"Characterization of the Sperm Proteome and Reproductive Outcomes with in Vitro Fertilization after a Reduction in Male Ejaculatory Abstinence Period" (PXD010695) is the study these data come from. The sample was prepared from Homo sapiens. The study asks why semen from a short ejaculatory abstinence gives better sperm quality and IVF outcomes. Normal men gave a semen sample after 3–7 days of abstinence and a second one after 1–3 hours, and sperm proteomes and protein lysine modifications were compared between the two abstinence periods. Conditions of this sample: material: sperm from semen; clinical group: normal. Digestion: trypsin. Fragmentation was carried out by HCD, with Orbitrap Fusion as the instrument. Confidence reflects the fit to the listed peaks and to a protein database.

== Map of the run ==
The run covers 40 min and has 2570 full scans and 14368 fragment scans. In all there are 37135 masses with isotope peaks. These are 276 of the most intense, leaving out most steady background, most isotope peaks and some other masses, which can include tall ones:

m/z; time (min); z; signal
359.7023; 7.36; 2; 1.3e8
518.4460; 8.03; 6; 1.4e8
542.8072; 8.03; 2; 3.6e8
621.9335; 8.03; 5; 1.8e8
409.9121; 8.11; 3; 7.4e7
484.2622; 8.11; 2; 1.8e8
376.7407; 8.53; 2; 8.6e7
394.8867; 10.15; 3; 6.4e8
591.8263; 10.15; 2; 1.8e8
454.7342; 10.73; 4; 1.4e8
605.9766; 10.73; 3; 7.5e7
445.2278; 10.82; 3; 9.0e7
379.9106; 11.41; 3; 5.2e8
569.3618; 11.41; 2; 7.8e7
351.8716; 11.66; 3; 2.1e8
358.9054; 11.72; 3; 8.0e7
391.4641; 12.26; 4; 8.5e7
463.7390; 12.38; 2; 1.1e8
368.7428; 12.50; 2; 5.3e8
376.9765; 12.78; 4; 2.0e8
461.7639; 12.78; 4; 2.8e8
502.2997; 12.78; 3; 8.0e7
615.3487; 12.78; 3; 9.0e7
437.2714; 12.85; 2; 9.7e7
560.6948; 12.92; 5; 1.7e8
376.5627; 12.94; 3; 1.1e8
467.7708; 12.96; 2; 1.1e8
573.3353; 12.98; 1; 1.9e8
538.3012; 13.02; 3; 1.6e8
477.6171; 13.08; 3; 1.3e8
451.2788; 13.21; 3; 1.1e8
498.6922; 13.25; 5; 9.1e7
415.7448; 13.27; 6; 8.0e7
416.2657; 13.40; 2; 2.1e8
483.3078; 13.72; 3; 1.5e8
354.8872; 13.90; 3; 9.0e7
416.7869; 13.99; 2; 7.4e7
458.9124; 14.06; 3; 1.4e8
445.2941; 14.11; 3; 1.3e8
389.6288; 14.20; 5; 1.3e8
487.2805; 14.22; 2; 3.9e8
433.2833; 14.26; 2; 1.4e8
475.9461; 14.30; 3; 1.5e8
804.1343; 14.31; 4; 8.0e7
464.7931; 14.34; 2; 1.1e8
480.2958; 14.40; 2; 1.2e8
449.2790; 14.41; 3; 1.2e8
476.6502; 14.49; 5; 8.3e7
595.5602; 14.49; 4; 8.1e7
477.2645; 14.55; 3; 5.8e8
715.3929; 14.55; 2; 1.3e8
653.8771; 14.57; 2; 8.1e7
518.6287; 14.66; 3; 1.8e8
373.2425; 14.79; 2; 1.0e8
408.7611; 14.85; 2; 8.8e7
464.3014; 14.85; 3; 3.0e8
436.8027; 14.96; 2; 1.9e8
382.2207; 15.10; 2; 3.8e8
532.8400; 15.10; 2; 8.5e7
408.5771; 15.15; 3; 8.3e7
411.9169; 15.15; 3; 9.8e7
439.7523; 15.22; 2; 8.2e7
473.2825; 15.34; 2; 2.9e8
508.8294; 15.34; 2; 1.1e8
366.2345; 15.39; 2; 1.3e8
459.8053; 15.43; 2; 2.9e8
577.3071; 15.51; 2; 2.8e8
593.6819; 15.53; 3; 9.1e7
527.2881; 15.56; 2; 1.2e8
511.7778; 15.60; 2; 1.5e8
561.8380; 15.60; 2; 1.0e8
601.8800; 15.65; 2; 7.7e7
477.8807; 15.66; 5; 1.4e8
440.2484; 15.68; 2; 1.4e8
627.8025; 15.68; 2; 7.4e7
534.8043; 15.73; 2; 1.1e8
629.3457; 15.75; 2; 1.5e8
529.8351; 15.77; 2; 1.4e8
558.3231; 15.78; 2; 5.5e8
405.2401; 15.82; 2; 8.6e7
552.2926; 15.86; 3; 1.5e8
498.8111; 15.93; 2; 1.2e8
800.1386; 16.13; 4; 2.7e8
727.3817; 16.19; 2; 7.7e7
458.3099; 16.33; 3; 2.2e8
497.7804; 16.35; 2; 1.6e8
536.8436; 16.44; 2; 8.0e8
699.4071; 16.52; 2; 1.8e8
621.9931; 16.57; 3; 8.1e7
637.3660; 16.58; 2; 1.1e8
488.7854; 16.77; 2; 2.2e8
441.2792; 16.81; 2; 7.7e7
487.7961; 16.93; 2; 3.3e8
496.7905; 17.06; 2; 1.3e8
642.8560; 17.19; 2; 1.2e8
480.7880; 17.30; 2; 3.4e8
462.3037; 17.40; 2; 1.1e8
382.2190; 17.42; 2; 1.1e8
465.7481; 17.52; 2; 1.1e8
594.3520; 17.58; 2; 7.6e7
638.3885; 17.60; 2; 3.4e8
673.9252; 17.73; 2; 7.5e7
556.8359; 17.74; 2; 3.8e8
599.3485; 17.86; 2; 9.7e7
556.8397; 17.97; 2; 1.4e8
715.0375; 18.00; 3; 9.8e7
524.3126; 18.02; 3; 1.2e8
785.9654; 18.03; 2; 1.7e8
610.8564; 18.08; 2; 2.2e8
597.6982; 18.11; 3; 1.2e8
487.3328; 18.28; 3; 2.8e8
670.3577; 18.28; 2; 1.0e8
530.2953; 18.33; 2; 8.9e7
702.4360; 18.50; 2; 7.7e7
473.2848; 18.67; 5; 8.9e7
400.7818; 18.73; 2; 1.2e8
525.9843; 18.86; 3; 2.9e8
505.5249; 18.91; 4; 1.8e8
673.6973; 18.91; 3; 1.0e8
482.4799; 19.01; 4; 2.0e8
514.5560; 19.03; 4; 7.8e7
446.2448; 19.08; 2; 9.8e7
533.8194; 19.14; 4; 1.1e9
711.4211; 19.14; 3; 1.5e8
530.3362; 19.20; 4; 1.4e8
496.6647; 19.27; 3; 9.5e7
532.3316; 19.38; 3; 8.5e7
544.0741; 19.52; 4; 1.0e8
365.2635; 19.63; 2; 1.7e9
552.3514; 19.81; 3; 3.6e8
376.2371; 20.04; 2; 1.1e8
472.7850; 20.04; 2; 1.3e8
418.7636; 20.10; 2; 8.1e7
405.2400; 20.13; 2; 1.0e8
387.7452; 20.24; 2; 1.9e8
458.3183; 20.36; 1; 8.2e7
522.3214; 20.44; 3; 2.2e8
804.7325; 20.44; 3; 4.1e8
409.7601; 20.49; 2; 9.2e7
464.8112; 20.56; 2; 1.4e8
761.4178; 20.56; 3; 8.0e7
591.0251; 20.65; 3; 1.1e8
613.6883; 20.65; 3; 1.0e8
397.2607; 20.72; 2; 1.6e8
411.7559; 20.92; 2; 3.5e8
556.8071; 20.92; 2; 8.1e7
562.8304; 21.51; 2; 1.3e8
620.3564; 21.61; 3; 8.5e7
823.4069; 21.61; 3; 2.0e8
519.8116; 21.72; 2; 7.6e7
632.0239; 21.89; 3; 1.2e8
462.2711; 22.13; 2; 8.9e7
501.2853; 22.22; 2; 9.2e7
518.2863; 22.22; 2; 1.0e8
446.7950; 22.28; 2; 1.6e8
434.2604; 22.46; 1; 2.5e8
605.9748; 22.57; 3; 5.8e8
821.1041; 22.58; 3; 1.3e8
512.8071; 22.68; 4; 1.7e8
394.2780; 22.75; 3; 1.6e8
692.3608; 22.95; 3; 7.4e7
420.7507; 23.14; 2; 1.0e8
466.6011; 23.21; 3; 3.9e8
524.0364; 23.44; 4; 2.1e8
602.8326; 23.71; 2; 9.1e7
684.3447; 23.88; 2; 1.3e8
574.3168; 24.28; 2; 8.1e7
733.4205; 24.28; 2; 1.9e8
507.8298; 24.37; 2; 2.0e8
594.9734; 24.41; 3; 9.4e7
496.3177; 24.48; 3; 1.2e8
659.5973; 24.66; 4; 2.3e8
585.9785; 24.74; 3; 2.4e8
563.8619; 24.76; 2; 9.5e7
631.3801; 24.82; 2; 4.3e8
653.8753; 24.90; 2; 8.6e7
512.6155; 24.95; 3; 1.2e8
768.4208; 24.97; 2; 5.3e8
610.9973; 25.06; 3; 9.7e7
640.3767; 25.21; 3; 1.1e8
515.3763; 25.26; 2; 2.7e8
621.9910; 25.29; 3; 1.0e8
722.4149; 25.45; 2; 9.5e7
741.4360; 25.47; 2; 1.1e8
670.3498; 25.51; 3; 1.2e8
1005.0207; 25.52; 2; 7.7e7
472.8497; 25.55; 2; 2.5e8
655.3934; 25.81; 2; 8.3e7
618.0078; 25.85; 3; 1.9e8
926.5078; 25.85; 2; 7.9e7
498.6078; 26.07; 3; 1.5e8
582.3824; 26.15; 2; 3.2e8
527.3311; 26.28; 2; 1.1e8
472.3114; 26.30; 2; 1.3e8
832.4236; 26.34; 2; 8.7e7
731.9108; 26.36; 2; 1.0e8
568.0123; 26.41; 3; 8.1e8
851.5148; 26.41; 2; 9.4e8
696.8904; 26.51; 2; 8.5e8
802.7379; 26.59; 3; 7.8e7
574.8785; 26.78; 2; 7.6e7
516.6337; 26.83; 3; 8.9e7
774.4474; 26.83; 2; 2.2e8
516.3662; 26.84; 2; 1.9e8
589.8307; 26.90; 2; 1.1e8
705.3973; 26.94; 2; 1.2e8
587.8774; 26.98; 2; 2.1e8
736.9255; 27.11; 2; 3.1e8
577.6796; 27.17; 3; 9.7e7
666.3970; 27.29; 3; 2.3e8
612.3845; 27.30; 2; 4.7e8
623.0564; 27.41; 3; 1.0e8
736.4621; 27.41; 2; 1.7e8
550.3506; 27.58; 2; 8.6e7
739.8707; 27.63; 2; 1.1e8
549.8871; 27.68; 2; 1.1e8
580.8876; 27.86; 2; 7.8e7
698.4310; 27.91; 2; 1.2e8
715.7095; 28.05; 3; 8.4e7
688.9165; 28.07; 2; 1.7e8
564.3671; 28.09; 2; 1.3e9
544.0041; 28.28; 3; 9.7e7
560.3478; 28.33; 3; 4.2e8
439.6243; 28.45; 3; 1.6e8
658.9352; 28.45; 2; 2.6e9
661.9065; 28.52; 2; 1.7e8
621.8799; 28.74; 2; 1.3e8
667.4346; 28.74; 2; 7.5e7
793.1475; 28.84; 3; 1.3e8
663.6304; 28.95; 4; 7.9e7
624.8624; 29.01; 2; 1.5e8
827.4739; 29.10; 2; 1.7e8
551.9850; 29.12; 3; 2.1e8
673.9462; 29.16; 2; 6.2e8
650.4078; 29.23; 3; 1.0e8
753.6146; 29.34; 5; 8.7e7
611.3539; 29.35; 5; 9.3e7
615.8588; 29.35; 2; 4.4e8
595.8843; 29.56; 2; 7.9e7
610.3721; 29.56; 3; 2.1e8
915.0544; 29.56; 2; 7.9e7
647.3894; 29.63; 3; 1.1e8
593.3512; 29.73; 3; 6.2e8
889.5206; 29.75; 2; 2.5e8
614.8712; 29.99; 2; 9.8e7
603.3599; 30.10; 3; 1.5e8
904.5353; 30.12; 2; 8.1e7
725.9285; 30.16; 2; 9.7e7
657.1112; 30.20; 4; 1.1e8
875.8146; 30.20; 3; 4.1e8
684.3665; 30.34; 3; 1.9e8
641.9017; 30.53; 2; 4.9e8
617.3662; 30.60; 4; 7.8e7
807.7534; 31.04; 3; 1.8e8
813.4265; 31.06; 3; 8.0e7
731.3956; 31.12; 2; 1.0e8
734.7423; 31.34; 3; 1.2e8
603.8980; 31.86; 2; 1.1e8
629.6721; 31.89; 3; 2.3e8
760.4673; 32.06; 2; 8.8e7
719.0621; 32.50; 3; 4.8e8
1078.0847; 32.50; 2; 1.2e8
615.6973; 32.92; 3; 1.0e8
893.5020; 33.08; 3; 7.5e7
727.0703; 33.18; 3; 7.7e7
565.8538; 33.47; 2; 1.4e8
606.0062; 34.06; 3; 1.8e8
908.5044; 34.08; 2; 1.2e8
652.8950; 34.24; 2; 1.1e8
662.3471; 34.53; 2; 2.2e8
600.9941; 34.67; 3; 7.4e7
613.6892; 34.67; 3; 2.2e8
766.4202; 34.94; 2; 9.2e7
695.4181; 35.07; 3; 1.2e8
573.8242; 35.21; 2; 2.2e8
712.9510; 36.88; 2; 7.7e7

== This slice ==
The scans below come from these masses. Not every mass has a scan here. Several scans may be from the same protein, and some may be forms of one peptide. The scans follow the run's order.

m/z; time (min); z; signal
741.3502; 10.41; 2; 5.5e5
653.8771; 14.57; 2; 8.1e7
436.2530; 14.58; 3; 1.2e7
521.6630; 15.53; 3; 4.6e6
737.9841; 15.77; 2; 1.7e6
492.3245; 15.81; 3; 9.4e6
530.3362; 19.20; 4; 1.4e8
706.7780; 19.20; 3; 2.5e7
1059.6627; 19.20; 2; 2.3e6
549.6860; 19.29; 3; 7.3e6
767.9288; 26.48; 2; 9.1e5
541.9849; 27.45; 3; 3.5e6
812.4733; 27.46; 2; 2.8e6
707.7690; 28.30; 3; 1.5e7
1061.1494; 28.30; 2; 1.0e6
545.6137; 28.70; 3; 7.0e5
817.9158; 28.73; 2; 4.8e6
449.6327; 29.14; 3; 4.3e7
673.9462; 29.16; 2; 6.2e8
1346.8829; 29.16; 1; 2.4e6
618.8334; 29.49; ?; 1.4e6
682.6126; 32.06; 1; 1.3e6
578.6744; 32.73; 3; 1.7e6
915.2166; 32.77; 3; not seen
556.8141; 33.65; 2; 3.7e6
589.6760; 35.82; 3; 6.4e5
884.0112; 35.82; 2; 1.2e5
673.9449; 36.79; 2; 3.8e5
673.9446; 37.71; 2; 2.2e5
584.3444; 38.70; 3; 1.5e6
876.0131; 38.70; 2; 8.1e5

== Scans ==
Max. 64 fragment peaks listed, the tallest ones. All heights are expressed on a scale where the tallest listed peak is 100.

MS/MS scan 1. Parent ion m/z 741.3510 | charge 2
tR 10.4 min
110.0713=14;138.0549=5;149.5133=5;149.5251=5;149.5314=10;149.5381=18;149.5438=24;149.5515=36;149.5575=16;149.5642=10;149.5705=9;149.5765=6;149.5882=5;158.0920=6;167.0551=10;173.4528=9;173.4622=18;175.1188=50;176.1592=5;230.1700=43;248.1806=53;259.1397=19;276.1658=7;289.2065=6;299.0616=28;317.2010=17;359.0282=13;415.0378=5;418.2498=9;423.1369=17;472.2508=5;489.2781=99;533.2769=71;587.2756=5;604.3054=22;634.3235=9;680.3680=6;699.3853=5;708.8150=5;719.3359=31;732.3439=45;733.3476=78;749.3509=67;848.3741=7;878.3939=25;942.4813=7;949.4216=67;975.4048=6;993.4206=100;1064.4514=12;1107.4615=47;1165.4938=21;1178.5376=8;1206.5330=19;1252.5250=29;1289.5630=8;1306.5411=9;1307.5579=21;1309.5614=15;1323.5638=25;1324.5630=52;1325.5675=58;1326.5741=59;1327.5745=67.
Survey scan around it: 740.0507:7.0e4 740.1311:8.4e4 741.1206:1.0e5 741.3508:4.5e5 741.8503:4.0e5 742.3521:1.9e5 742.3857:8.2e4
Peak assignments: 158.0920 [y1-NH3]; 175.1188 [y1]; 230.1700 [whole tag]; 259.1397 [y2-NH3]; 276.1658 [y2]; 289.2065 [a1]; 317.2010 [b1]; 418.2498 [b2]; 472.2508 [y4-NH3]; 489.2781 [y4]; 533.2769 [b3]; 587.2756 [y5-NH3]; 604.3054 [y5]; 634.3235 [b4]; 732.3439 [prec-H2O++]; 733.3476 [y6]; 749.3509 [b5]; 848.3741 [y7]; 878.3939 [b6]; 949.4216 [y8]; 975.4048 [b7-H2O]; 993.4206 [b7]; 1064.4514 [y9]; 1107.4615 [b8]; 1165.4938 [y10]; 1178.5376 [a9]; 1206.5330 [b9]; 1289.5630 [b10-H2O]
First choice: [TMT6plex]-STDTDEDNVTR (99%)

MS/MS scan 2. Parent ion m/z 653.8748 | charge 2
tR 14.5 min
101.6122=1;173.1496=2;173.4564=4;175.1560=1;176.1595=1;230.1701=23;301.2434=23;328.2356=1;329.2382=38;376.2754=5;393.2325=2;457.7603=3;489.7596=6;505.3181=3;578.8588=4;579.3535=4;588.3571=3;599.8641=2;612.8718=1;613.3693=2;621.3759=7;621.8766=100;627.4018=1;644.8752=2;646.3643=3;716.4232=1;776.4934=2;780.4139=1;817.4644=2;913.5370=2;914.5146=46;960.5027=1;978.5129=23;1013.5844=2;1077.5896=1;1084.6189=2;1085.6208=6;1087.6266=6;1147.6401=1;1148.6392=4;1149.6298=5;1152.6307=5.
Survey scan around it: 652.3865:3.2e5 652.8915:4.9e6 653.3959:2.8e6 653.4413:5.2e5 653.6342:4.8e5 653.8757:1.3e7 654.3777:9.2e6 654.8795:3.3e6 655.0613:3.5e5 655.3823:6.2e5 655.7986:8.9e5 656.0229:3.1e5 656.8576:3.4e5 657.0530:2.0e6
Peak assignments: 230.1701 [whole tag]; 301.2434 [a1]; 329.2382 [b1]; 376.2754 [y1]; 457.7603 [y6-CH4SO++]; 489.7596 [y6++]; 505.3181 [y2]; 588.3571 [y3-CH4SO]; 621.8766 [prec-CH4SO++]; 644.8752 [prec-H2O++]; 780.4139 [y4]; 817.4644 [y5-CH4SO]; 914.5146 [y6-CH4SO]; 960.5027 [y6-H2O]; 978.5129 [y6]
First choice: [TMT6plex]-VPTQM[Oxidation]EK[TMT6plex] (99%)

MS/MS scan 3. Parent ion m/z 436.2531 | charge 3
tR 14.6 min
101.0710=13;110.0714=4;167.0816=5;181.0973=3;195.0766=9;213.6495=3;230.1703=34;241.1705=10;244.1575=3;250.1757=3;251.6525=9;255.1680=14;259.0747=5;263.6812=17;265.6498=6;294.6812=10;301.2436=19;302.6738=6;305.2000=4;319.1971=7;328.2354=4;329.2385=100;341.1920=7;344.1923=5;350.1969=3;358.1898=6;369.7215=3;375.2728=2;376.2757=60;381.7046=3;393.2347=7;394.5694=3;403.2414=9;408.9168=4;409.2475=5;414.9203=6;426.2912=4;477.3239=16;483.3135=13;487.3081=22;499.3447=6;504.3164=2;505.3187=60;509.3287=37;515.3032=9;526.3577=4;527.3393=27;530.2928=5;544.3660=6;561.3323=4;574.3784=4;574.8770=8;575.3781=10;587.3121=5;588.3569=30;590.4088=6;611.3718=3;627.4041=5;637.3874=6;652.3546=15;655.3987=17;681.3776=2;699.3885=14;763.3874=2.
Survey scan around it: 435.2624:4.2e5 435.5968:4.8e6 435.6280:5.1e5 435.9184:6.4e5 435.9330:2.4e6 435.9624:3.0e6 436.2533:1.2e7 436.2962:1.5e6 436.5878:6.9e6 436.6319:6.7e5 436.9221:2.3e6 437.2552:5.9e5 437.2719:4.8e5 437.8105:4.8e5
The same neutral mass as scan 2, in a different charge state and at about the same time. Recurring here: that scan's b1, y1 and y2.
Peak assignments: 101.0710 [imm. Q]; 230.1703 [whole tag]; 244.1575 [y2-H2O++]; 301.2436 [a1]; 329.2385 [b1]; 376.2757 [y1]; 381.7046 [y4-H2O++]; 414.9203 [prec-CH4SO+++]; 426.2912 [b2]; 487.3081 [y2-H2O]; 499.3447 [a3]; 505.3187 [y2]; 509.3287 [b3-H2O]; 527.3393 [b3]; 588.3569 [y3-CH4SO]; 627.4041 [a4]; 637.3874 [b4-H2O]; 652.3546 [y3]; 655.3987 [b4]; 763.3874 [y4-NH3]
First choice: [TMT6plex]-VPTQM[Oxidation]EK[TMT6plex] (99%)

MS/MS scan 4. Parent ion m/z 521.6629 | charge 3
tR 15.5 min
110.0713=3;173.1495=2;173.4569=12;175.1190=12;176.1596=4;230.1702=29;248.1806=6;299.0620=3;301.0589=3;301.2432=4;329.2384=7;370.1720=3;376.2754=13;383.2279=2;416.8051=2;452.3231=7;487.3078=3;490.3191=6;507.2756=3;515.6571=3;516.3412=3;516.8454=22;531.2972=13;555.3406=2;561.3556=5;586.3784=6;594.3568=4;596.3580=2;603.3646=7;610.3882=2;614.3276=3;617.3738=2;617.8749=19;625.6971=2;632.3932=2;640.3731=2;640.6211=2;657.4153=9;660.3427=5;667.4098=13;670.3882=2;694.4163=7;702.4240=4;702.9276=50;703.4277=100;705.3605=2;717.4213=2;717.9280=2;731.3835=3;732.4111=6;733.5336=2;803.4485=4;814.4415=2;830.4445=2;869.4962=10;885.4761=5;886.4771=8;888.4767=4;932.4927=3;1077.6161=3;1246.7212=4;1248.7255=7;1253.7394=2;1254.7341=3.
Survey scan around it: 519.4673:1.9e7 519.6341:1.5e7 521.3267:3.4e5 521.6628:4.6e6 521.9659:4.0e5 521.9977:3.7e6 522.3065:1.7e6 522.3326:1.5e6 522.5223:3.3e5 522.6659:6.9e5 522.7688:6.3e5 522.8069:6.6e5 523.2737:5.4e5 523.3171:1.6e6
Peak assignments: 230.1702 [whole tag]; 301.2432 [a1]; 329.2384 [b1]; 376.2754 [y1]; 416.8051 [y3++]; 452.3231 [y4++]; 515.6571 [prec-H2O+++]; 516.8454 [y5++]; 531.2972 [b3]; 594.3568 [b7++]; 617.8749 [y7++]; 660.3427 [b4]; 731.3835 [b5]; 733.5336 [y2]; 830.4445 [b6]
First choice: [TMT6plex]-VSDEAVK[TMT6plex]K[TMT6plex] (99%)
Likely also present: [TMT6plex]-GSLVAPDR/2 at m/z 522.31, with 175.1190 [y1]; 487.3078 [b3]; 586.3784 [b4]; 657.4153 [b5]; 670.3882 [y6]; 869.4962 [b7]

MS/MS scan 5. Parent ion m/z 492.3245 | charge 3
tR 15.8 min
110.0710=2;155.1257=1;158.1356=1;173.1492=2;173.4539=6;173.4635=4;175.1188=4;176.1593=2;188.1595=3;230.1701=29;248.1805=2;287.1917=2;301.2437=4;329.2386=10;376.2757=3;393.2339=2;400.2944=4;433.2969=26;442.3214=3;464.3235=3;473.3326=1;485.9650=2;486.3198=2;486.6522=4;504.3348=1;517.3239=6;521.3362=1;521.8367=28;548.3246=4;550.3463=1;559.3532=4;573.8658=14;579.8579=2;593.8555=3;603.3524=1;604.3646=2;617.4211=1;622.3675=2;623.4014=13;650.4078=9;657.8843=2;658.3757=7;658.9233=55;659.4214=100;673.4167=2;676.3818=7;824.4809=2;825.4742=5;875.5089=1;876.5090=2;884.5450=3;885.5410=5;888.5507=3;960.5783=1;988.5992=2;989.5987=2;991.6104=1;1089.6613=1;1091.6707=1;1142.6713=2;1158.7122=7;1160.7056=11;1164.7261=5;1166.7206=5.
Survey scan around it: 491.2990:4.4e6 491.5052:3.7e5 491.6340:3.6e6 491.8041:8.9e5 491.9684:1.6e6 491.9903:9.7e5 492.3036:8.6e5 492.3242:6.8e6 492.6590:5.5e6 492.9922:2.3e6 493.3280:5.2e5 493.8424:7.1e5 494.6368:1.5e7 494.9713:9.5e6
Peak assignments: 230.1701 [whole tag]; 301.2437 [a1]; 329.2386 [b1]; 376.2757 [y1]; 400.2944 [b3++]; 433.2969 [y2]; 442.3214 [b2]; 464.3235 [b4++]; 486.3198 [prec-H2O+++]; 486.6522 [prec-NH3+++]; 517.3239 [y5++]; 521.8367 [b5++]; 548.3246 [y3]; 550.3463 [b6++]; 573.8658 [y6++]; 658.3757 [y4-H2O]; 676.3818 [y4]
First choice: [TMT6plex]-VLK[TMT6plex]QDGK[TMT6plex] (99%)

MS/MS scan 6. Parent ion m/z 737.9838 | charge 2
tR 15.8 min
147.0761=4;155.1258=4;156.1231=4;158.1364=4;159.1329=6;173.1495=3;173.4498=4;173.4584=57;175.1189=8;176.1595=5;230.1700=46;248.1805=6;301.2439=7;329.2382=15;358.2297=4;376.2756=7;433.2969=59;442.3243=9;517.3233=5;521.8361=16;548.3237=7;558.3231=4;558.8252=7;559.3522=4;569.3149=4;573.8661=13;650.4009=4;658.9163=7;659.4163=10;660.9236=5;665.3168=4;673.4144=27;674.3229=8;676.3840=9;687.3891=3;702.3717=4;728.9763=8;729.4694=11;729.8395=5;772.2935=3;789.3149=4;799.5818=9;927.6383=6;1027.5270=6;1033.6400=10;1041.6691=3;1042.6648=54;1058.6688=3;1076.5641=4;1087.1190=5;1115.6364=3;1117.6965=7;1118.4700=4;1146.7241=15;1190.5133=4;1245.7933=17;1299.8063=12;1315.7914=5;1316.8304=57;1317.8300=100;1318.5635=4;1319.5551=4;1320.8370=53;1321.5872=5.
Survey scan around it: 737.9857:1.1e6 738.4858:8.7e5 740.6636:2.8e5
Same neutral mass as scan 5, at another charge and at about the same time. Recurring here: scan 5's b2, b5++, y1, y2, y3, y4, y5++ and y6++.
Peak assignments: 230.1700 [whole tag]; 301.2439 [a1]; 329.2382 [b1]; 376.2756 [y1]; 433.2969 [y2]; 442.3243 [b2]; 517.3233 [y5++]; 521.8361 [b5++]; 548.3237 [y3]; 573.8661 [y6++]; 676.3840 [y4]; 728.9763 [prec-H2O++]; 729.4694 [prec-NH3++]; 799.5818 [b3]; 927.6383 [b4]; 1033.6400 [y5]; 1042.6648 [b5]; 1146.7241 [y6]
First choice: [TMT6plex]-VLK[TMT6plex]QDGK[TMT6plex] (99%)

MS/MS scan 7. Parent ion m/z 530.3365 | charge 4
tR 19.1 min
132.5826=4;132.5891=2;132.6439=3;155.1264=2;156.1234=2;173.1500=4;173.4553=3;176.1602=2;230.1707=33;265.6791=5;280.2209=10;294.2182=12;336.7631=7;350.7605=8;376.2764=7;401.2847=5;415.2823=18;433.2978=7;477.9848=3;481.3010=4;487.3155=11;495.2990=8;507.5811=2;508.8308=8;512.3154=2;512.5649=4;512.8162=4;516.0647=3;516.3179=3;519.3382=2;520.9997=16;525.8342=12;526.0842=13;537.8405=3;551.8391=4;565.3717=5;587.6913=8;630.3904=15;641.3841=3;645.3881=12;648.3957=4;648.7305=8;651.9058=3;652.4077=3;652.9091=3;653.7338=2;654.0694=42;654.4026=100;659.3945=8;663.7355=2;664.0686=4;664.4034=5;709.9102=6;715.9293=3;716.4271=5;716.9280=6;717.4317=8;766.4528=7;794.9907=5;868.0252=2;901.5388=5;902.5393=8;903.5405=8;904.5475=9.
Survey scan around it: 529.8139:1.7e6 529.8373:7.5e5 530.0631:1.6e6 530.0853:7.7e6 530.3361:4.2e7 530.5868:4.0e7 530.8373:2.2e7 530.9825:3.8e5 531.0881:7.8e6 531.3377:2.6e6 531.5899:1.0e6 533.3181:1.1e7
Peak assignments: 230.1707 [whole tag]; 265.6791 [y3++]; 294.2182 [b1++]; 350.7605 [b2++]; 376.2764 [y1]; 415.2823 [b3++]; 433.2978 [y2]; 487.3155 [b6+++]; 495.2990 [b4++]; 508.8308 [y5++]; 525.8342 [prec-H2O++++]; 526.0842 [prec-H2O++++ isotope]; 551.8391 [b5++]; 565.3717 [y6++]; 641.3841 [y4-H2O]; 645.3881 [y7++]; 659.3945 [y4]; 709.9102 [y8++]; 766.4528 [y9++]; 794.9907 [b7++]
First choice: [TMT6plex]-K[TMT6plex]LEC[Carbamidomethyl]LK[TMT6plex]EPGK[TMT6plex] (99%)

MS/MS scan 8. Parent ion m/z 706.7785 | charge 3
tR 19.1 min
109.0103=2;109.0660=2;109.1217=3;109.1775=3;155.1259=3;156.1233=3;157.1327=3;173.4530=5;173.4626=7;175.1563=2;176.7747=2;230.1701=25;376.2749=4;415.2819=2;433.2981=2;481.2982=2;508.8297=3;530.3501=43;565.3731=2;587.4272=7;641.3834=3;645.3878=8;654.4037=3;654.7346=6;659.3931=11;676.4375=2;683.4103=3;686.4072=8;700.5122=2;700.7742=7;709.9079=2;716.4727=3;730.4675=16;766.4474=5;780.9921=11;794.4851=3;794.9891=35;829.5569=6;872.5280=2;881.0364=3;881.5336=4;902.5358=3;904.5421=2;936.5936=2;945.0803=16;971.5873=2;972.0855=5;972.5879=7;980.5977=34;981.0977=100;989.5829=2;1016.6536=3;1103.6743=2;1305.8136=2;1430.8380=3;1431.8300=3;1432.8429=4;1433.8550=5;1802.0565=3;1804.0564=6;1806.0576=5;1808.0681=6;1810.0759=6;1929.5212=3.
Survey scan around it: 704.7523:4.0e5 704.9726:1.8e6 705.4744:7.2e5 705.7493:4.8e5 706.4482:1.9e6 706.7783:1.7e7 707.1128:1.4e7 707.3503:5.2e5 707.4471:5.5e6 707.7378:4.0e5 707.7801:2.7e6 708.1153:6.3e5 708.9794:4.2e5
The same neutral mass as scan 7, in a different charge state and at about the same time. Recurring here: scan 7's y1, y2, y4, y5++, y6++, y7++, y8++ and y9++.
Peak assignments: 230.1701 [whole tag]; 376.2749 [y1]; 415.2819 [b3++]; 433.2981 [y2]; 508.8297 [y5++]; 530.3501 [y3]; 565.3731 [y6++]; 587.4272 [b1]; 641.3834 [y4-H2O]; 645.3878 [y7++]; 659.3931 [y4]; 700.5122 [b2]; 700.7742 [prec-H2O+++]; 709.9079 [y8++]; 730.4675 [b6++]; 766.4474 [y9++]; 794.9891 [b7++]; 829.5569 [b3]; 989.5829 [b4]; 1016.6536 [y5]
First choice: [TMT6plex]-K[TMT6plex]LEC[Carbamidomethyl]LK[TMT6plex]EPGK[TMT6plex] (99%)

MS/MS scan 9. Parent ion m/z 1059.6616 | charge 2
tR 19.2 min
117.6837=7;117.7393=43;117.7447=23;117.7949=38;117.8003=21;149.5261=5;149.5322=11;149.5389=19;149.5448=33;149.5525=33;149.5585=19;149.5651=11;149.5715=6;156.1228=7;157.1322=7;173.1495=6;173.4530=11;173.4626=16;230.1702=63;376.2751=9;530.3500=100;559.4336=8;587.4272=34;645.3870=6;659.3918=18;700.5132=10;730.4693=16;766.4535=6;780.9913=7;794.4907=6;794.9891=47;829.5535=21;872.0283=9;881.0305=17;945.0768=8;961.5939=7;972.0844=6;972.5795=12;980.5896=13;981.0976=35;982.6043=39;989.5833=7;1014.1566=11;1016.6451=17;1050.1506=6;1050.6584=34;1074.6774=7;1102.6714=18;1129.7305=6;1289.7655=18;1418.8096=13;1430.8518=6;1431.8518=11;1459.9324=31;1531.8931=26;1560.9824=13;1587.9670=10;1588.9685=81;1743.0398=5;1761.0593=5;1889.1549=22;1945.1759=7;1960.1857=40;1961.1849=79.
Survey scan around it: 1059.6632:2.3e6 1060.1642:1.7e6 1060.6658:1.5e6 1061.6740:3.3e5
The same neutral mass as scan 8, at another charge and at about the same time. The peaks in common include that scan's b6++, b7++, y1, y3, y4, y5, y7++ and y9++.
Peak assignments: 230.1702 [whole tag]; 376.2751 [y1]; 530.3500 [y3]; 559.4336 [a1]; 587.4272 [b1]; 645.3870 [y7++]; 659.3918 [y4]; 700.5132 [b2]; 730.4693 [b6++]; 766.4535 [y9++]; 794.9891 [b7++]; 829.5535 [b3]; 872.0283 [b9++]; 961.5939 [a4]; 989.5833 [b4]; 1016.6451 [y5]; 1050.6584 [prec-H2O++]; 1074.6774 [a5]; 1102.6714 [b5]; 1129.7305 [y6]; 1289.7655 [y7]; 1418.8096 [y8]; 1459.9324 [b6]; 1531.8931 [y9]; 1560.9824 [a7]; 1588.9685 [b7]; 1743.0398 [b9]
First choice: [TMT6plex]-K[TMT6plex]LEC[Carbamidomethyl]LK[TMT6plex]EPGK[TMT6plex] (99%)

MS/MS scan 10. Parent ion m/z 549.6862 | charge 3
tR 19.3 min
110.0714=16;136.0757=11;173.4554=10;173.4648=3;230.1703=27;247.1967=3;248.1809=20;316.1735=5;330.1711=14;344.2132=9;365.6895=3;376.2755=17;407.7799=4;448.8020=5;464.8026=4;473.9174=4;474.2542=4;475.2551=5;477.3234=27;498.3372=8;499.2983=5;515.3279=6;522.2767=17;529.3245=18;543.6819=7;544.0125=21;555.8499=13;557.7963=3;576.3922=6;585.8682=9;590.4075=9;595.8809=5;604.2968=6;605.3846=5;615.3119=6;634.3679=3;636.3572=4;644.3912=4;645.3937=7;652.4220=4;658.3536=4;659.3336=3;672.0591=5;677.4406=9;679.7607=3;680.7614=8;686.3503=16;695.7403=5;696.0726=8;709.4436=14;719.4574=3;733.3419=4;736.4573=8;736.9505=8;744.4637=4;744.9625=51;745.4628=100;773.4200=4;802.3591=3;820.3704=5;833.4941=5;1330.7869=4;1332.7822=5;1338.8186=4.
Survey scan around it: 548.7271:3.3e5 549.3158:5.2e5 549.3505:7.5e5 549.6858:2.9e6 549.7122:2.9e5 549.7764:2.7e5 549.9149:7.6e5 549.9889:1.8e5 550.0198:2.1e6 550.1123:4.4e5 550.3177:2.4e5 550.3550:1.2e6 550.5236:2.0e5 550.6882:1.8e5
Peak assignments: 230.1703 [whole tag]; 344.2132 [b1]; 376.2755 [y1]; 407.7799 [b3++]; 464.8026 [b4++]; 477.3234 [y2]; 529.3245 [b5++]; 543.6819 [prec-H2O+++]; 544.0125 [prec-NH3+++]; 585.8682 [b6++]; 590.4075 [y3]; 595.8809 [y6++]; 652.4220 [y7++]; 719.4574 [y4]; 833.4941 [y5]
First choice: [TMT6plex]-NLK[TMT6plex]NEITK[TMT6plex] (99%)

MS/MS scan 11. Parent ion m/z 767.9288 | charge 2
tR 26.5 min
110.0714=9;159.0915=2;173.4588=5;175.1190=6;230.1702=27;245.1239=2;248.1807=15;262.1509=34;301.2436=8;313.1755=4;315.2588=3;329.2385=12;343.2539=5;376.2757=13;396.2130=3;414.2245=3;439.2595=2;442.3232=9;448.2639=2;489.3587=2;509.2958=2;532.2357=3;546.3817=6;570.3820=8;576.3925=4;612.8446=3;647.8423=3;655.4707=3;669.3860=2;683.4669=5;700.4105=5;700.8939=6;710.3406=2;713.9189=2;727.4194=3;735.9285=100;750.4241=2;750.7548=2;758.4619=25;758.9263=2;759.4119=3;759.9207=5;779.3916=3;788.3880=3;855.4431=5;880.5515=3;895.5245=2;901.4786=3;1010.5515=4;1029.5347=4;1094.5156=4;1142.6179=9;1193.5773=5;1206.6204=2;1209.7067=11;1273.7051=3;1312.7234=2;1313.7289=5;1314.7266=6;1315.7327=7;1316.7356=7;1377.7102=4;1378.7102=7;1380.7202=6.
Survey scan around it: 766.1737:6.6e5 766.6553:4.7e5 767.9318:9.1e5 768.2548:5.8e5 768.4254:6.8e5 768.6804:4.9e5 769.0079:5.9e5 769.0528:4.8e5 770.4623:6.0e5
Peak assignments: 175.1190 [y1]; 230.1702 [whole tag]; 245.1239 [y2-NH3]; 262.1509 [y2]; 301.2436 [a1]; 329.2385 [b1]; 442.3232 [b2]; 570.3820 [b3]; 655.4707 [a4]; 683.4669 [b4]; 735.9285 [prec-CH4SO++]; 758.9263 [prec-H2O++]; 759.4119 [prec-NH3++]; 788.3880 [y7-CH4SO]; 880.5515 [b6-CH4SO]; 901.4786 [y8-CH4SO]; 1029.5347 [y9-CH4SO]; 1142.6179 [y10-CH4SO]; 1206.6204 [y10]; 1209.7067 [b9-CH4SO]; 1273.7051 [b9]
First choice: [TMT6plex]-VLQLM[Oxidation]NLTDSR (99%)

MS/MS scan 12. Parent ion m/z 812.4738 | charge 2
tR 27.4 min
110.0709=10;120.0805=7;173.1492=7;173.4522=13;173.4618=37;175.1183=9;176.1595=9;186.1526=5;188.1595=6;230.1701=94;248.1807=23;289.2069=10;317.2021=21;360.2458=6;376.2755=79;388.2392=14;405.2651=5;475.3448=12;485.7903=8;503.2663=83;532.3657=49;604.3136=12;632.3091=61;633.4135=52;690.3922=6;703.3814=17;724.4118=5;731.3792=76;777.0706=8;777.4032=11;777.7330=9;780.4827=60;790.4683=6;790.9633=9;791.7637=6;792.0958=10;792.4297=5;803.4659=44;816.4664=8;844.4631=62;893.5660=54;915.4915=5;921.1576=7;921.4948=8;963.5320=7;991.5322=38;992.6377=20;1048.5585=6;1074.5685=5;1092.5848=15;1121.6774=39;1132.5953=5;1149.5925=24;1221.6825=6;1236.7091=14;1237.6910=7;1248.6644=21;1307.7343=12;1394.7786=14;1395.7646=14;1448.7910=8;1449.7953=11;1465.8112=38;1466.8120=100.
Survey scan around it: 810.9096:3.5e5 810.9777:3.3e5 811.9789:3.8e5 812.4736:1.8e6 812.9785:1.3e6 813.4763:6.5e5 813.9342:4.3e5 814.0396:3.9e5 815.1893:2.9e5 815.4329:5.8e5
Peak assignments: 120.0805 [imm. F]; 230.1701 [whole tag]; 289.2069 [a1]; 317.2021 [b1]; 360.2458 [a2]; 376.2755 [y1]; 388.2392 [b2]; 475.3448 [y2]; 503.2663 [b3]; 532.3657 [y3]; 604.3136 [a4]; 632.3091 [b4]; 633.4135 [y4]; 703.3814 [a5]; 731.3792 [b5]; 780.4827 [y5]; 803.4659 [prec-H2O++]; 816.4664 [a6]; 844.4631 [b6]; 893.5660 [y6]; 963.5320 [a7]; 991.5322 [b7]; 992.6377 [y7]; 1074.5685 [b8-H2O]; 1092.5848 [b8]; 1121.6774 [y8]; 1149.5925 [b9]; 1236.7091 [y9]; 1248.6644 [b10]; 1307.7343 [y10]
First choice: [TMT6plex]-SADEVLFTGVK[TMT6plex] (99%)

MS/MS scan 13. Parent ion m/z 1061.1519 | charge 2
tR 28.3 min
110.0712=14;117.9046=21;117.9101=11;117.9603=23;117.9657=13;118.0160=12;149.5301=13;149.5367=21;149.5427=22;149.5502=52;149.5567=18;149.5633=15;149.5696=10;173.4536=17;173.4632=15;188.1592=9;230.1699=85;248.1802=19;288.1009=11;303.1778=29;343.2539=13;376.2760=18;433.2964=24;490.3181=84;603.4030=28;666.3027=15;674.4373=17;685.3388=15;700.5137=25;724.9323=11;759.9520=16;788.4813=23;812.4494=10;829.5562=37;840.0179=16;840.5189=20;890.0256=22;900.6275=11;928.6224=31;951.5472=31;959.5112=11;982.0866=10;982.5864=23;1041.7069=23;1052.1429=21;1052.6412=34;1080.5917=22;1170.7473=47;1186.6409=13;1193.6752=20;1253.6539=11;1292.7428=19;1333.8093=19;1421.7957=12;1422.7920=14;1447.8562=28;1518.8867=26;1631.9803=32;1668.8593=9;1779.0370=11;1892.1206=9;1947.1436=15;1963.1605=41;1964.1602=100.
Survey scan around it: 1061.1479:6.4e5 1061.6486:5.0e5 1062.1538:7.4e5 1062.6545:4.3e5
Peak assignments: 230.1699 [whole tag]; 343.2539 [b1]; 376.2760 [y1]; 433.2964 [y2]; 490.3181 [y3]; 603.4030 [y4]; 674.4373 [y5]; 700.5137 [b2]; 759.9520 [b9++]; 788.4813 [y6]; 829.5562 [b3]; 890.0256 [y12++]; 900.6275 [a4]; 928.6224 [b4]; 951.5472 [y7]; 1041.7069 [b5]; 1052.1429 [prec-H2O++]; 1052.6412 [prec-NH3++]; 1080.5917 [y8]; 1170.7473 [b6]; 1193.6752 [y9]; 1292.7428 [y10]; 1333.8093 [b7]; 1421.7957 [y11]; 1422.7920 [y11 isotope]; 1447.8562 [b8]; 1518.8867 [b9]; 1631.9803 [b10]; 1779.0370 [y12]
First choice: [TMT6plex]-LK[TMT6plex]EVLEYNAIGGK[TMT6plex] (99%)

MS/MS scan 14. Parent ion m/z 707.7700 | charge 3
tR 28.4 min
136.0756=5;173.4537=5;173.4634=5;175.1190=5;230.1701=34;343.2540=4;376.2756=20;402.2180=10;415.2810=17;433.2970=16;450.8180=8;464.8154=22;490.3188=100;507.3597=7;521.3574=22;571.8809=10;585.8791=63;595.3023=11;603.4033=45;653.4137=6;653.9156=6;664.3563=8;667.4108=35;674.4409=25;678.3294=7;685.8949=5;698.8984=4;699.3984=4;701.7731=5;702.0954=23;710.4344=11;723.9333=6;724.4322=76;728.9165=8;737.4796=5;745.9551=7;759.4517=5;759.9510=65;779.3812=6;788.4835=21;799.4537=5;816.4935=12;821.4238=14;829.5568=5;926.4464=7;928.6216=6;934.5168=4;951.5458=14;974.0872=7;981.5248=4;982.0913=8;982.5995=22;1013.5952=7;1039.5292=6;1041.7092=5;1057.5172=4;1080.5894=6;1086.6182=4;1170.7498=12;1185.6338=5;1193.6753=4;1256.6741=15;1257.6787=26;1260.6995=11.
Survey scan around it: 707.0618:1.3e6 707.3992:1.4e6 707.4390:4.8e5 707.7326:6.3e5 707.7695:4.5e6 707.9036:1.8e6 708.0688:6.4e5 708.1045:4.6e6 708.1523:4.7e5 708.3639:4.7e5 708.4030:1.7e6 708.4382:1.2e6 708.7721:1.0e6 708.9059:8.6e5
Same neutral mass as scan 13, in a different charge state and at about the same time. Shared peaks include that scan's y2, y3, y4, y5, y6, y7, y8 and y9.
Peak assignments: 136.0756 [imm. Y]; 230.1701 [whole tag]; 343.2540 [b1]; 376.2756 [y1]; 415.2810 [b3++]; 433.2970 [y2]; 464.8154 [b4++]; 490.3188 [y3]; 521.3574 [b5++]; 585.8791 [b6++]; 603.4033 [y4]; 667.4108 [b7++]; 674.4409 [y5]; 702.0954 [prec-NH3+++]; 724.4322 [b8++]; 759.9510 [b9++]; 788.4835 [y6]; 816.4935 [b10++]; 829.5568 [b3]; 928.6216 [b4]; 934.5168 [y7-NH3]; 951.5458 [y7]; 1041.7092 [b5]; 1080.5894 [y8]; 1170.7498 [b6]; 1193.6753 [y9]
First choice: [TMT6plex]-LK[TMT6plex]EVLEYNAIGGK[TMT6plex] (99%)
Likely also present: [TMT6plex]-GDFETFIK[TMT6plex]/2 at m/z 707.91, with 402.2180 [b2]; 678.3294 [b4]; 737.4796 [y4]; 779.3812 [b5]; 926.4464 [b6]; 1039.5292 [b7]

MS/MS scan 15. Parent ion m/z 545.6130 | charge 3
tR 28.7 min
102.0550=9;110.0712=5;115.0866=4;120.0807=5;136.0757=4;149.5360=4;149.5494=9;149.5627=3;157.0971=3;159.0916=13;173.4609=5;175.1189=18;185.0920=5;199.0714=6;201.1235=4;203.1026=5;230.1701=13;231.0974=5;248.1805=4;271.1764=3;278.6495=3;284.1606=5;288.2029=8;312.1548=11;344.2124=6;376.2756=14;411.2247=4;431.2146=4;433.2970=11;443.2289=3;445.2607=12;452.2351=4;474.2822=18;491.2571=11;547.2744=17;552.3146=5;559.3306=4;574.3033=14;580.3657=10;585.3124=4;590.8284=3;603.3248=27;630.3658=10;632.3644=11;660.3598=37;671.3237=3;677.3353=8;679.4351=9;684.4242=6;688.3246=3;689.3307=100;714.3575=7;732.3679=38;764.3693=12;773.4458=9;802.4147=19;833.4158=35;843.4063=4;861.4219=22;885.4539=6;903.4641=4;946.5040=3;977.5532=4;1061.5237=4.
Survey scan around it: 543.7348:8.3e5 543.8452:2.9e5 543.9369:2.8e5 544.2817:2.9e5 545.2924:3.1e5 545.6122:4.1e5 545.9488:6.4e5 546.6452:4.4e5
Peak assignments: 102.0550 [imm. E]; 159.0916 [imm. W]; 175.1189 [y1]; 203.1026 [int. TE-CO]; 230.1701 [whole tag]; 231.0974 [int. TE]; 271.1764 [y2-NH3]; 288.2029 [y2]; 344.2124 [b1]; 445.2607 [b2]; 474.2822 [y3]; 574.3033 [b3]; 585.3124 [y4-H2O]; 603.3248 [y4]; 671.3237 [b4-H2O]; 689.3307 [b4]; 714.3575 [y5-H2O]; 732.3679 [y5]; 802.4147 [b5]; 833.4158 [y6]; 885.4539 [b6-H2O]; 903.4641 [b6]; 946.5040 [y7]; 1061.5237 [y8]
First choice: [TMT6plex]-NTEDLTEEWLR (99%)

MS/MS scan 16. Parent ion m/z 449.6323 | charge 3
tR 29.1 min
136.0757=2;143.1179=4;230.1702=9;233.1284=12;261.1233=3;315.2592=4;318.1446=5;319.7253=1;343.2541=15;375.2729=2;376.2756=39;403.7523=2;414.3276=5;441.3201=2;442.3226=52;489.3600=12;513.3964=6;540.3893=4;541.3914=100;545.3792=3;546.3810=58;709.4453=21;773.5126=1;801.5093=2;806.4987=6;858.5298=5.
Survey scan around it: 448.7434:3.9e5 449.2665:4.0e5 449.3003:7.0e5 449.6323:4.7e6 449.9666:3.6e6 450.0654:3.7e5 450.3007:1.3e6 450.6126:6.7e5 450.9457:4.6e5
Peak assignments: 136.0757 [imm. Y]; 230.1702 [whole tag]; 233.1284 [int. PY-CO]; 261.1233 [int. PY]; 315.2592 [a1]; 318.1446 [int. PYG]; 343.2541 [b1]; 376.2756 [y1]; 403.7523 [y5++]; 414.3276 [a2]; 442.3226 [b2]; 489.3600 [y2]; 513.3964 [a3]; 541.3914 [b3]; 546.3810 [y3]; 709.4453 [y4]; 773.5126 [a5]; 801.5093 [b5]; 806.4987 [y5]; 858.5298 [b6]
First choice: [TMT6plex]-LVVPYGLK[TMT6plex] (99%)

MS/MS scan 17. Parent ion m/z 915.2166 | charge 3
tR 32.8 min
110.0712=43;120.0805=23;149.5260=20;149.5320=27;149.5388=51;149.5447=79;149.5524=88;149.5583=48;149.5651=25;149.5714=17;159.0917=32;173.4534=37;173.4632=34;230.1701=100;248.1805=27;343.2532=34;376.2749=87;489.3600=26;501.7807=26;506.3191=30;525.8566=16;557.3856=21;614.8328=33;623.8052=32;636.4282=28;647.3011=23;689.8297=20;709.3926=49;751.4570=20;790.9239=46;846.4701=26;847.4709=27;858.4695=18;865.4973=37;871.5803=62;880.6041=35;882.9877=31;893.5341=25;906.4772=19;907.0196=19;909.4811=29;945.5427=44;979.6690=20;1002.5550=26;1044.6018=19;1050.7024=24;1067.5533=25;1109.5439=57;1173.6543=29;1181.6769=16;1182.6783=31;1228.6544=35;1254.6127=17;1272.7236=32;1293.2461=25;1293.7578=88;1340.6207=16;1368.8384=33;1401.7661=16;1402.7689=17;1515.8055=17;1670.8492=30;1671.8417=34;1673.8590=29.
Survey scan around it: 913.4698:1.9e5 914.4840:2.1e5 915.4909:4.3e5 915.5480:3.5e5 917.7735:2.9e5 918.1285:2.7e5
Peak assignments: 120.0805 [imm. F]; 230.1701 [whole tag]; 376.2749 [y1]; 525.8566 [y5++]; 709.3926 [b8++]; 790.9239 [b9++]; 847.4709 [b10++]; 880.6041 [y3]; 882.9877 [b11++]; 979.6690 [y4]; 1050.7024 [y5]
First choice: [TMT6plex]-MK[TMT6plex]QELEAEYLAVFK[TMT6plex]K[TMT6plex] (90%)
Likely also present: [TMT6plex]-LYPWGVVEVENPEHNDFLK[TMT6plex]/3 at m/z 915.16, with 489.3600 [y2]; 506.3191 [b2]; 636.4282 [y3]; 751.4570 [y4]; 846.4701 [b5]; 865.4973 [y5]; 945.5427 [b6]; 1002.5550 [y6]; 1044.6018 [b7]; 1173.6543 [b8]; 1228.6544 [y8]; 1272.7236 [b9]; 1401.7661 [b10]; 1515.8055 [b11]

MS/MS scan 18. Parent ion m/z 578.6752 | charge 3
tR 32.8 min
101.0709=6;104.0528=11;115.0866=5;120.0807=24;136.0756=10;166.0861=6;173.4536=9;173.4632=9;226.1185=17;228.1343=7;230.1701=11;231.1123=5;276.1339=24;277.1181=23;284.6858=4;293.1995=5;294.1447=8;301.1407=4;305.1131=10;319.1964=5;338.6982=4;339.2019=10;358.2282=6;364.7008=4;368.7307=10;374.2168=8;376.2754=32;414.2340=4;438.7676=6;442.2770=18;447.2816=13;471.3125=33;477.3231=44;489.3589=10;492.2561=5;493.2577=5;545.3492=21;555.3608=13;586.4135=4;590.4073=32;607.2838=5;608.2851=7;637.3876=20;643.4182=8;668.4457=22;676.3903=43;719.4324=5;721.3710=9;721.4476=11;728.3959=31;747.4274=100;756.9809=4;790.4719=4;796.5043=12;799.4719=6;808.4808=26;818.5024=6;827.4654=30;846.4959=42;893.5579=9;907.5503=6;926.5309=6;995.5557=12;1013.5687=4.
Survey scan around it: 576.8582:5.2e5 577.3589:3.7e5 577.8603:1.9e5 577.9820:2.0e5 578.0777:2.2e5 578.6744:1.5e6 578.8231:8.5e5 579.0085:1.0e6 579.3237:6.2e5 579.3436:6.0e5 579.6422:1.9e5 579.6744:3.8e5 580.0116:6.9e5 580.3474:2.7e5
Peak assignments: 101.0709 [imm. Q]; 104.0528 [imm. M]; 230.1701 [whole tag]; 358.2282 [b1]; 376.2754 [y1]; 471.3125 [b2]; 477.3231 [y2]; 590.4073 [y3]; 721.4476 [y4]; 728.3959 [b4]; 790.4719 [y5-H2O]; 799.4719 [a5]; 808.4808 [y5]; 827.4654 [b5]; 907.5503 [y6]; 926.5309 [b6]; 995.5557 [b7-H2O]; 1013.5687 [b7]
First choice: [TMT6plex]-QIPC[Carbamidomethyl]VVSMLTK[TMT6plex] (99%)

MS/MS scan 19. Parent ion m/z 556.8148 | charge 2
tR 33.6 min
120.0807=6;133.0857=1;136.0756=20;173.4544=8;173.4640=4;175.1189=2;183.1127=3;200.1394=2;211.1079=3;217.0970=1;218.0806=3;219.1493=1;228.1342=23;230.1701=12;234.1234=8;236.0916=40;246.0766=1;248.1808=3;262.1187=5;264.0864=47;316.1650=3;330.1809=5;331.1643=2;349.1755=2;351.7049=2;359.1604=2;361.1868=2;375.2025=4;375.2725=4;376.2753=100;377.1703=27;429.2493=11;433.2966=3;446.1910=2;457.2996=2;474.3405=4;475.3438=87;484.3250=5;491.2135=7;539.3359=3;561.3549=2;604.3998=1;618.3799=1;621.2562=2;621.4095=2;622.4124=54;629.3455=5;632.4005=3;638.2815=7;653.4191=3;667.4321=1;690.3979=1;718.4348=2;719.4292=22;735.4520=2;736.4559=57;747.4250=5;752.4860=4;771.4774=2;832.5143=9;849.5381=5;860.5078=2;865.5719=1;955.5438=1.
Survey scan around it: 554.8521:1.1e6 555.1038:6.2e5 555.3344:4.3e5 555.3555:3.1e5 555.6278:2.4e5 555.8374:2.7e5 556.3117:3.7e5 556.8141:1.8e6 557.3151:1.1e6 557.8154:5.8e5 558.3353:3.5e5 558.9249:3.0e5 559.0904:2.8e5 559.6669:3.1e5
Peak assignments: 120.0807 [imm. F]; 230.1701 [whole tag]; 376.2753 [y1]; 475.3438 [y2]; 491.2135 [b4]; 604.3998 [y3-H2O]; 622.4124 [y3]; 638.2815 [b5]
First choice: [Acetyl]-DVFSFVK[TMT6plex] (80%); or something else (20%)

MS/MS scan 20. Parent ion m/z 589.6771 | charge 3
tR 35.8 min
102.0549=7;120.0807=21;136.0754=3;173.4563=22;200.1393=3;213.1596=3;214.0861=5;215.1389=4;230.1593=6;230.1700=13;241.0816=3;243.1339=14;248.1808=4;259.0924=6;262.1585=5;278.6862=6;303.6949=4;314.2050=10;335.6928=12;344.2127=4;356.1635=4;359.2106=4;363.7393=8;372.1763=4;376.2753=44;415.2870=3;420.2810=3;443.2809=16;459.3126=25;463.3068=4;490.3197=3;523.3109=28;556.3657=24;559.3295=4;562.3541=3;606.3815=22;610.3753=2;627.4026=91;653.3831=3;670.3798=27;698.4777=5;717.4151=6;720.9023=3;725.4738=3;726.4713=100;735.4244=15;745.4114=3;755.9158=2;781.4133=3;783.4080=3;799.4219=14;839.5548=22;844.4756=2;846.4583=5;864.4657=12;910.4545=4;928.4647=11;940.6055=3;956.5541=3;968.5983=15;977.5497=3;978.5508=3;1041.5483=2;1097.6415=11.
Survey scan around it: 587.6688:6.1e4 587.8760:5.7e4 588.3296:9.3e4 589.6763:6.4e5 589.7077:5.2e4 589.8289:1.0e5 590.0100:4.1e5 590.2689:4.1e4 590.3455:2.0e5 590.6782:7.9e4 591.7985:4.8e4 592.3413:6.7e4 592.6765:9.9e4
Peak assignments: 102.0549 [imm. E]; 120.0807 [imm. F]; 213.1596 [int. VI]; 215.1389 [int. LE-CO]; 230.1593 [y2-CH4SO++]; 230.1700 [whole tag]; 241.0816 [int. EE-H2O]; 243.1339 [int. LE]; 259.0924 [int. EE]; 262.1585 [y2++]; 303.6949 [y3-CH4SO++]; 335.6928 [y3++]; 344.2127 [b1]; 372.1763 [int. LEE]; 376.2753 [y1]; 415.2870 [a2]; 443.2809 [b2]; 459.3126 [y2-CH4SO]; 523.3109 [y2]; 556.3657 [b3]; 606.3815 [y3-CH4SO]; 610.3753 [b4-NH3]; 627.4026 [b4]; 670.3798 [y3]; 698.4777 [a5]; 726.4713 [b5]; 735.4244 [y4-CH4SO]; 781.4133 [y4-H2O]; 799.4219 [y4]; 839.5548 [b6]; 864.4657 [y5-CH4SO]; 910.4545 [y5-H2O]; 928.4647 [y5]; 940.6055 [a7]; 968.5983 [b7]; 977.5497 [y6-CH4SO]; 1041.5483 [y6]; 1097.6415 [b8]
First choice: [TMT6plex]-NVIAVLEEFM[Oxidation]K[TMT6plex] (99%)

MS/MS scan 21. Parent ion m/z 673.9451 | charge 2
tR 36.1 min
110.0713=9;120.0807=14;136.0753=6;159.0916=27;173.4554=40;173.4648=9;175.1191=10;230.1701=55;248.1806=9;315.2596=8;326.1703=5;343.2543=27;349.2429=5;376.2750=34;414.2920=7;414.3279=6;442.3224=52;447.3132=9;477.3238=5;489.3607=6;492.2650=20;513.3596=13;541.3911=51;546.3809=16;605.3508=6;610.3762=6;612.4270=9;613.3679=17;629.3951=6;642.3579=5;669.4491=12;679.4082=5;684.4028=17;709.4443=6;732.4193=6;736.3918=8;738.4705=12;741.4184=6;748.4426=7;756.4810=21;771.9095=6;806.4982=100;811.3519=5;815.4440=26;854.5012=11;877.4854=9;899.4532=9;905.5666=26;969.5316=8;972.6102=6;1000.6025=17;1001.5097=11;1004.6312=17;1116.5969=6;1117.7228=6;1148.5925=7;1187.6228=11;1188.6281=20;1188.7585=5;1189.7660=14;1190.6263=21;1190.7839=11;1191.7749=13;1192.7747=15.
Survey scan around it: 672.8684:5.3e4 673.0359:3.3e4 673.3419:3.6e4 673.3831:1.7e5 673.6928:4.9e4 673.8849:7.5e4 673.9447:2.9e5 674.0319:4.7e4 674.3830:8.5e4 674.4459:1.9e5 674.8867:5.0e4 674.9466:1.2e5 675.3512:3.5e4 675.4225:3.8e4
The same neutral mass as scan 16, at another charge, but 7 min later. Shared peaks include scan 16's b1, b2, b3, y1, y2, y3, y4 and y5.
Peak assignments: 136.0753 [imm. Y]; 230.1701 [whole tag]; 315.2596 [a1]; 343.2543 [b1]; 376.2750 [y1]; 414.3279 [a2]; 442.3224 [b2]; 489.3607 [y2]; 541.3911 [b3]; 546.3809 [y3]; 709.4443 [y4]; 806.4982 [y5]; 905.5666 [y6]; 1004.6312 [y7]
First choice: [TMT6plex]-LVVPYGLK[TMT6plex] (99%)

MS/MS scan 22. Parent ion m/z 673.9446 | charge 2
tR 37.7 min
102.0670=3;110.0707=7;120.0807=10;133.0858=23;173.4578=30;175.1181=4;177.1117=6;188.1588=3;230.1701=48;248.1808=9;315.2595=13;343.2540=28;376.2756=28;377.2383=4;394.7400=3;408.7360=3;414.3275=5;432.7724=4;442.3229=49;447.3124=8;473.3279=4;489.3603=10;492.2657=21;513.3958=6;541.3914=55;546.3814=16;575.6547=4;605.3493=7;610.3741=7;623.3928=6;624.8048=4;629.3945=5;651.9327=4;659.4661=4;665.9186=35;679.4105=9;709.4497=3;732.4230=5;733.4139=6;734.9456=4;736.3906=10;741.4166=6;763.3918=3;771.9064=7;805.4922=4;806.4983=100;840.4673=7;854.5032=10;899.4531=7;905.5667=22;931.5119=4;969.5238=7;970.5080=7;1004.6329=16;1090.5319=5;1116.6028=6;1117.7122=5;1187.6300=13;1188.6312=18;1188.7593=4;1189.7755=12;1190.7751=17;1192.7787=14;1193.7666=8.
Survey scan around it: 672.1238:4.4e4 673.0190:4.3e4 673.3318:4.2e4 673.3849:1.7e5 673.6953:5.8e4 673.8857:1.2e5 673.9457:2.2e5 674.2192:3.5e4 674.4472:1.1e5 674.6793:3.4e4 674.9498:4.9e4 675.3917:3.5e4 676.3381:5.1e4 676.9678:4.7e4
Same neutral mass as scan 16, at another charge, but 9 min later. Recurring here: scan 16's b1, b2, b3, y1, y2, y3, y4 and y5.
Peak assignments: 230.1701 [whole tag]; 315.2595 [a1]; 343.2540 [b1]; 376.2756 [y1]; 414.3275 [a2]; 442.3229 [b2]; 489.3603 [y2]; 513.3958 [a3]; 541.3914 [b3]; 546.3814 [y3]; 709.4497 [y4]; 806.4983 [y5]; 905.5667 [y6]; 1004.6329 [y7]
First choice: [TMT6plex]-LVVPYGLK[TMT6plex] (99%)

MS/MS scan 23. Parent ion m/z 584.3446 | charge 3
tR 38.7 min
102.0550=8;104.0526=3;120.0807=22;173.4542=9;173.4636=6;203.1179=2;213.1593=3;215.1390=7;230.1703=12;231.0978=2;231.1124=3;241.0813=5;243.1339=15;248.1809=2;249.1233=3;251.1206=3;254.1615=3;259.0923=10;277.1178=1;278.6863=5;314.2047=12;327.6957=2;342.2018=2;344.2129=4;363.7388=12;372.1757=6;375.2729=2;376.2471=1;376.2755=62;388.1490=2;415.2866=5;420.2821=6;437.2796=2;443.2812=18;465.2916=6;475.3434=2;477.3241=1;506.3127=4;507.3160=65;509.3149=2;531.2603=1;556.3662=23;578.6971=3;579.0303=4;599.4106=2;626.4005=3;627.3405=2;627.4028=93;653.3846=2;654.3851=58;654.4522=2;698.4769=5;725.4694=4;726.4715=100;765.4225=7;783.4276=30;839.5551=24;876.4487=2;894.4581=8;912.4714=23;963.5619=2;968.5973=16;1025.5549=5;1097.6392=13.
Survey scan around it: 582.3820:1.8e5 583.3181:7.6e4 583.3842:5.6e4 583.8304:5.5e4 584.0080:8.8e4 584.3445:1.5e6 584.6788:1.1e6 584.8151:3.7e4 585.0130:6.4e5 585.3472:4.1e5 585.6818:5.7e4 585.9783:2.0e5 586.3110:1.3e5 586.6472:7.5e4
Relative to scan 20, this peptide measures about 16.00 Da lighter. Shared peaks include scan 20's b2, b3, b4, b5, b6, b7, b8 and y1. Moved by the same mass, divided by the ion's charge: that scan's y2 to 507.3160, y2++ to 254.1615, y3 to 654.3851, y3++ to 327.6957, y4 to 783.4276.
Peak assignments: 102.0550 [imm. E]; 104.0526 [imm. M]; 120.0807 [imm. F]; 213.1593 [int. VI]; 215.1390 [int. LE-CO]; 230.1703 [whole tag]; 231.0978 [int. EE-CO]; 241.0813 [int. EE-H2O]; 243.1339 [int. LE]; 249.1233 [int. EF-CO]; 254.1615 [y2++]; 259.0923 [int. EE]; 277.1178 [int. EF]; 327.6957 [y3++]; 342.2018 [int. VLE]; 344.2129 [b1]; 372.1757 [int. LEE]; 376.2755 [y1]; 415.2866 [a2]; 443.2812 [b2]; 507.3160 [y2]; 556.3662 [b3]; 599.4106 [a4]; 627.4028 [b4]; 654.3851 [y3]; 698.4769 [a5]; 726.4715 [b5]; 765.4225 [y4-H2O]; 783.4276 [y4]; 839.5551 [b6]; 894.4581 [y5-H2O]; 912.4714 [y5]; 968.5973 [b7]; 1025.5549 [y6]; 1097.6392 [b8]
First choice: [TMT6plex]-NVIAVLEEFMK[TMT6plex] (99%)

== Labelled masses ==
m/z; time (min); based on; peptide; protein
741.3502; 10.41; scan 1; [TMT6plex]-STDTDEDNVTR; CABYR
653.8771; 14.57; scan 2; [TMT6plex]-VPTQM[Oxidation]EK[TMT6plex]; CABYR
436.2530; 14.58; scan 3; [TMT6plex]-VPTQM[Oxidation]EK[TMT6plex]; CABYR
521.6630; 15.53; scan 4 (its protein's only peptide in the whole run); [TMT6plex]-VSDEAVK[TMT6plex]K[TMT6plex]; PPM1B (rests on one peptide)
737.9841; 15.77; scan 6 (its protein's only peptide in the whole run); [TMT6plex]-VLK[TMT6plex]QDGK[TMT6plex]; SMS (rests on one peptide)
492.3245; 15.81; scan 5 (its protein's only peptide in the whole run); [TMT6plex]-VLK[TMT6plex]QDGK[TMT6plex]; SMS (rests on one peptide)
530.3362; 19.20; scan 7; [TMT6plex]-K[TMT6plex]LEC[Carbamidomethyl]LK[TMT6plex]EPGK[TMT6plex]; CABYR
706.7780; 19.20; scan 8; [TMT6plex]-K[TMT6plex]LEC[Carbamidomethyl]LK[TMT6plex]EPGK[TMT6plex]; CABYR
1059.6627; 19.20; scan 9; [TMT6plex]-K[TMT6plex]LEC[Carbamidomethyl]LK[TMT6plex]EPGK[TMT6plex]; CABYR
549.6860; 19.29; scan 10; [TMT6plex]-NLK[TMT6plex]NEITK[TMT6plex]; COPA
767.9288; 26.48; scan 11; [TMT6plex]-VLQLM[Oxidation]NLTDSR; XPO7
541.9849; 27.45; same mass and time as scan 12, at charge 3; [TMT6plex]-SADEVLFTGVK[TMT6plex]; SNX5
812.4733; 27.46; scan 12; [TMT6plex]-SADEVLFTGVK[TMT6plex]; SNX5
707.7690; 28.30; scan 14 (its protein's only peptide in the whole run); [TMT6plex]-LK[TMT6plex]EVLEYNAIGGK[TMT6plex]; FDPS (rests on one peptide)
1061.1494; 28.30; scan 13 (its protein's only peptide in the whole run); [TMT6plex]-LK[TMT6plex]EVLEYNAIGGK[TMT6plex]; FDPS (rests on one peptide)
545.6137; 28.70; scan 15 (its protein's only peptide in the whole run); [TMT6plex]-NTEDLTEEWLR; GMFB (rests on one peptide)
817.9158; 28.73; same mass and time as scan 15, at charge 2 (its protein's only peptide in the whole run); [TMT6plex]-NTEDLTEEWLR; GMFB (rests on one peptide)
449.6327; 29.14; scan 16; [TMT6plex]-LVVPYGLK[TMT6plex]; CABYR
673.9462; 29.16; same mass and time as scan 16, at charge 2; [TMT6plex]-LVVPYGLK[TMT6plex]; CABYR
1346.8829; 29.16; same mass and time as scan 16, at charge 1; [TMT6plex]-LVVPYGLK[TMT6plex]; CABYR
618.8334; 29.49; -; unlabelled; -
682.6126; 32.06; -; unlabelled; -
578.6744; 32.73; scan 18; [TMT6plex]-QIPC[Carbamidomethyl]VVSMLTK[TMT6plex]; CASP7
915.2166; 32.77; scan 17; [TMT6plex]-MK[TMT6plex]QELEAEYLAVFK[TMT6plex]K[TMT6plex]; SNX5
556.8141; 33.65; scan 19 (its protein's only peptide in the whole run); [Acetyl]-DVFSFVK[TMT6plex] (uncertain); FRMPD4, if the peptide is right (rests on one peptide)
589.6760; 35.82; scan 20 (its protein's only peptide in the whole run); [TMT6plex]-NVIAVLEEFM[Oxidation]K[TMT6plex]; C17orf75 (rests on one peptide)
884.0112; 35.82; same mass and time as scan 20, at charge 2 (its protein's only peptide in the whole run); [TMT6plex]-NVIAVLEEFM[Oxidation]K[TMT6plex]; C17orf75 (rests on one peptide)
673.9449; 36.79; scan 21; [TMT6plex]-LVVPYGLK[TMT6plex]; CABYR
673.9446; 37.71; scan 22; [TMT6plex]-LVVPYGLK[TMT6plex]; CABYR
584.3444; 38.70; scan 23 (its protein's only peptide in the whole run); [TMT6plex]-NVIAVLEEFMK[TMT6plex]; C17orf75 (rests on one peptide)
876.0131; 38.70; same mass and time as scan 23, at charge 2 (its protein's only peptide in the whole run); [TMT6plex]-NVIAVLEEFMK[TMT6plex]; C17orf75 (rests on one peptide)

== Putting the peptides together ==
- Scans 1, 2, 3, 7, 8, 9, 16, 21 and 22: 4 peptides of Calcium-binding tyrosine phosphorylation-regulated protein (CABYR, O75952). These scans cover residues 8-15, 79-88 and 95-112 of its 493 residues.
- Scans 12 and 17: 2 peptides of Sorting nexin-5 (SNX5, Q9Y5X3). These scans cover residues 124-138 and 193-203 of its 404 residues.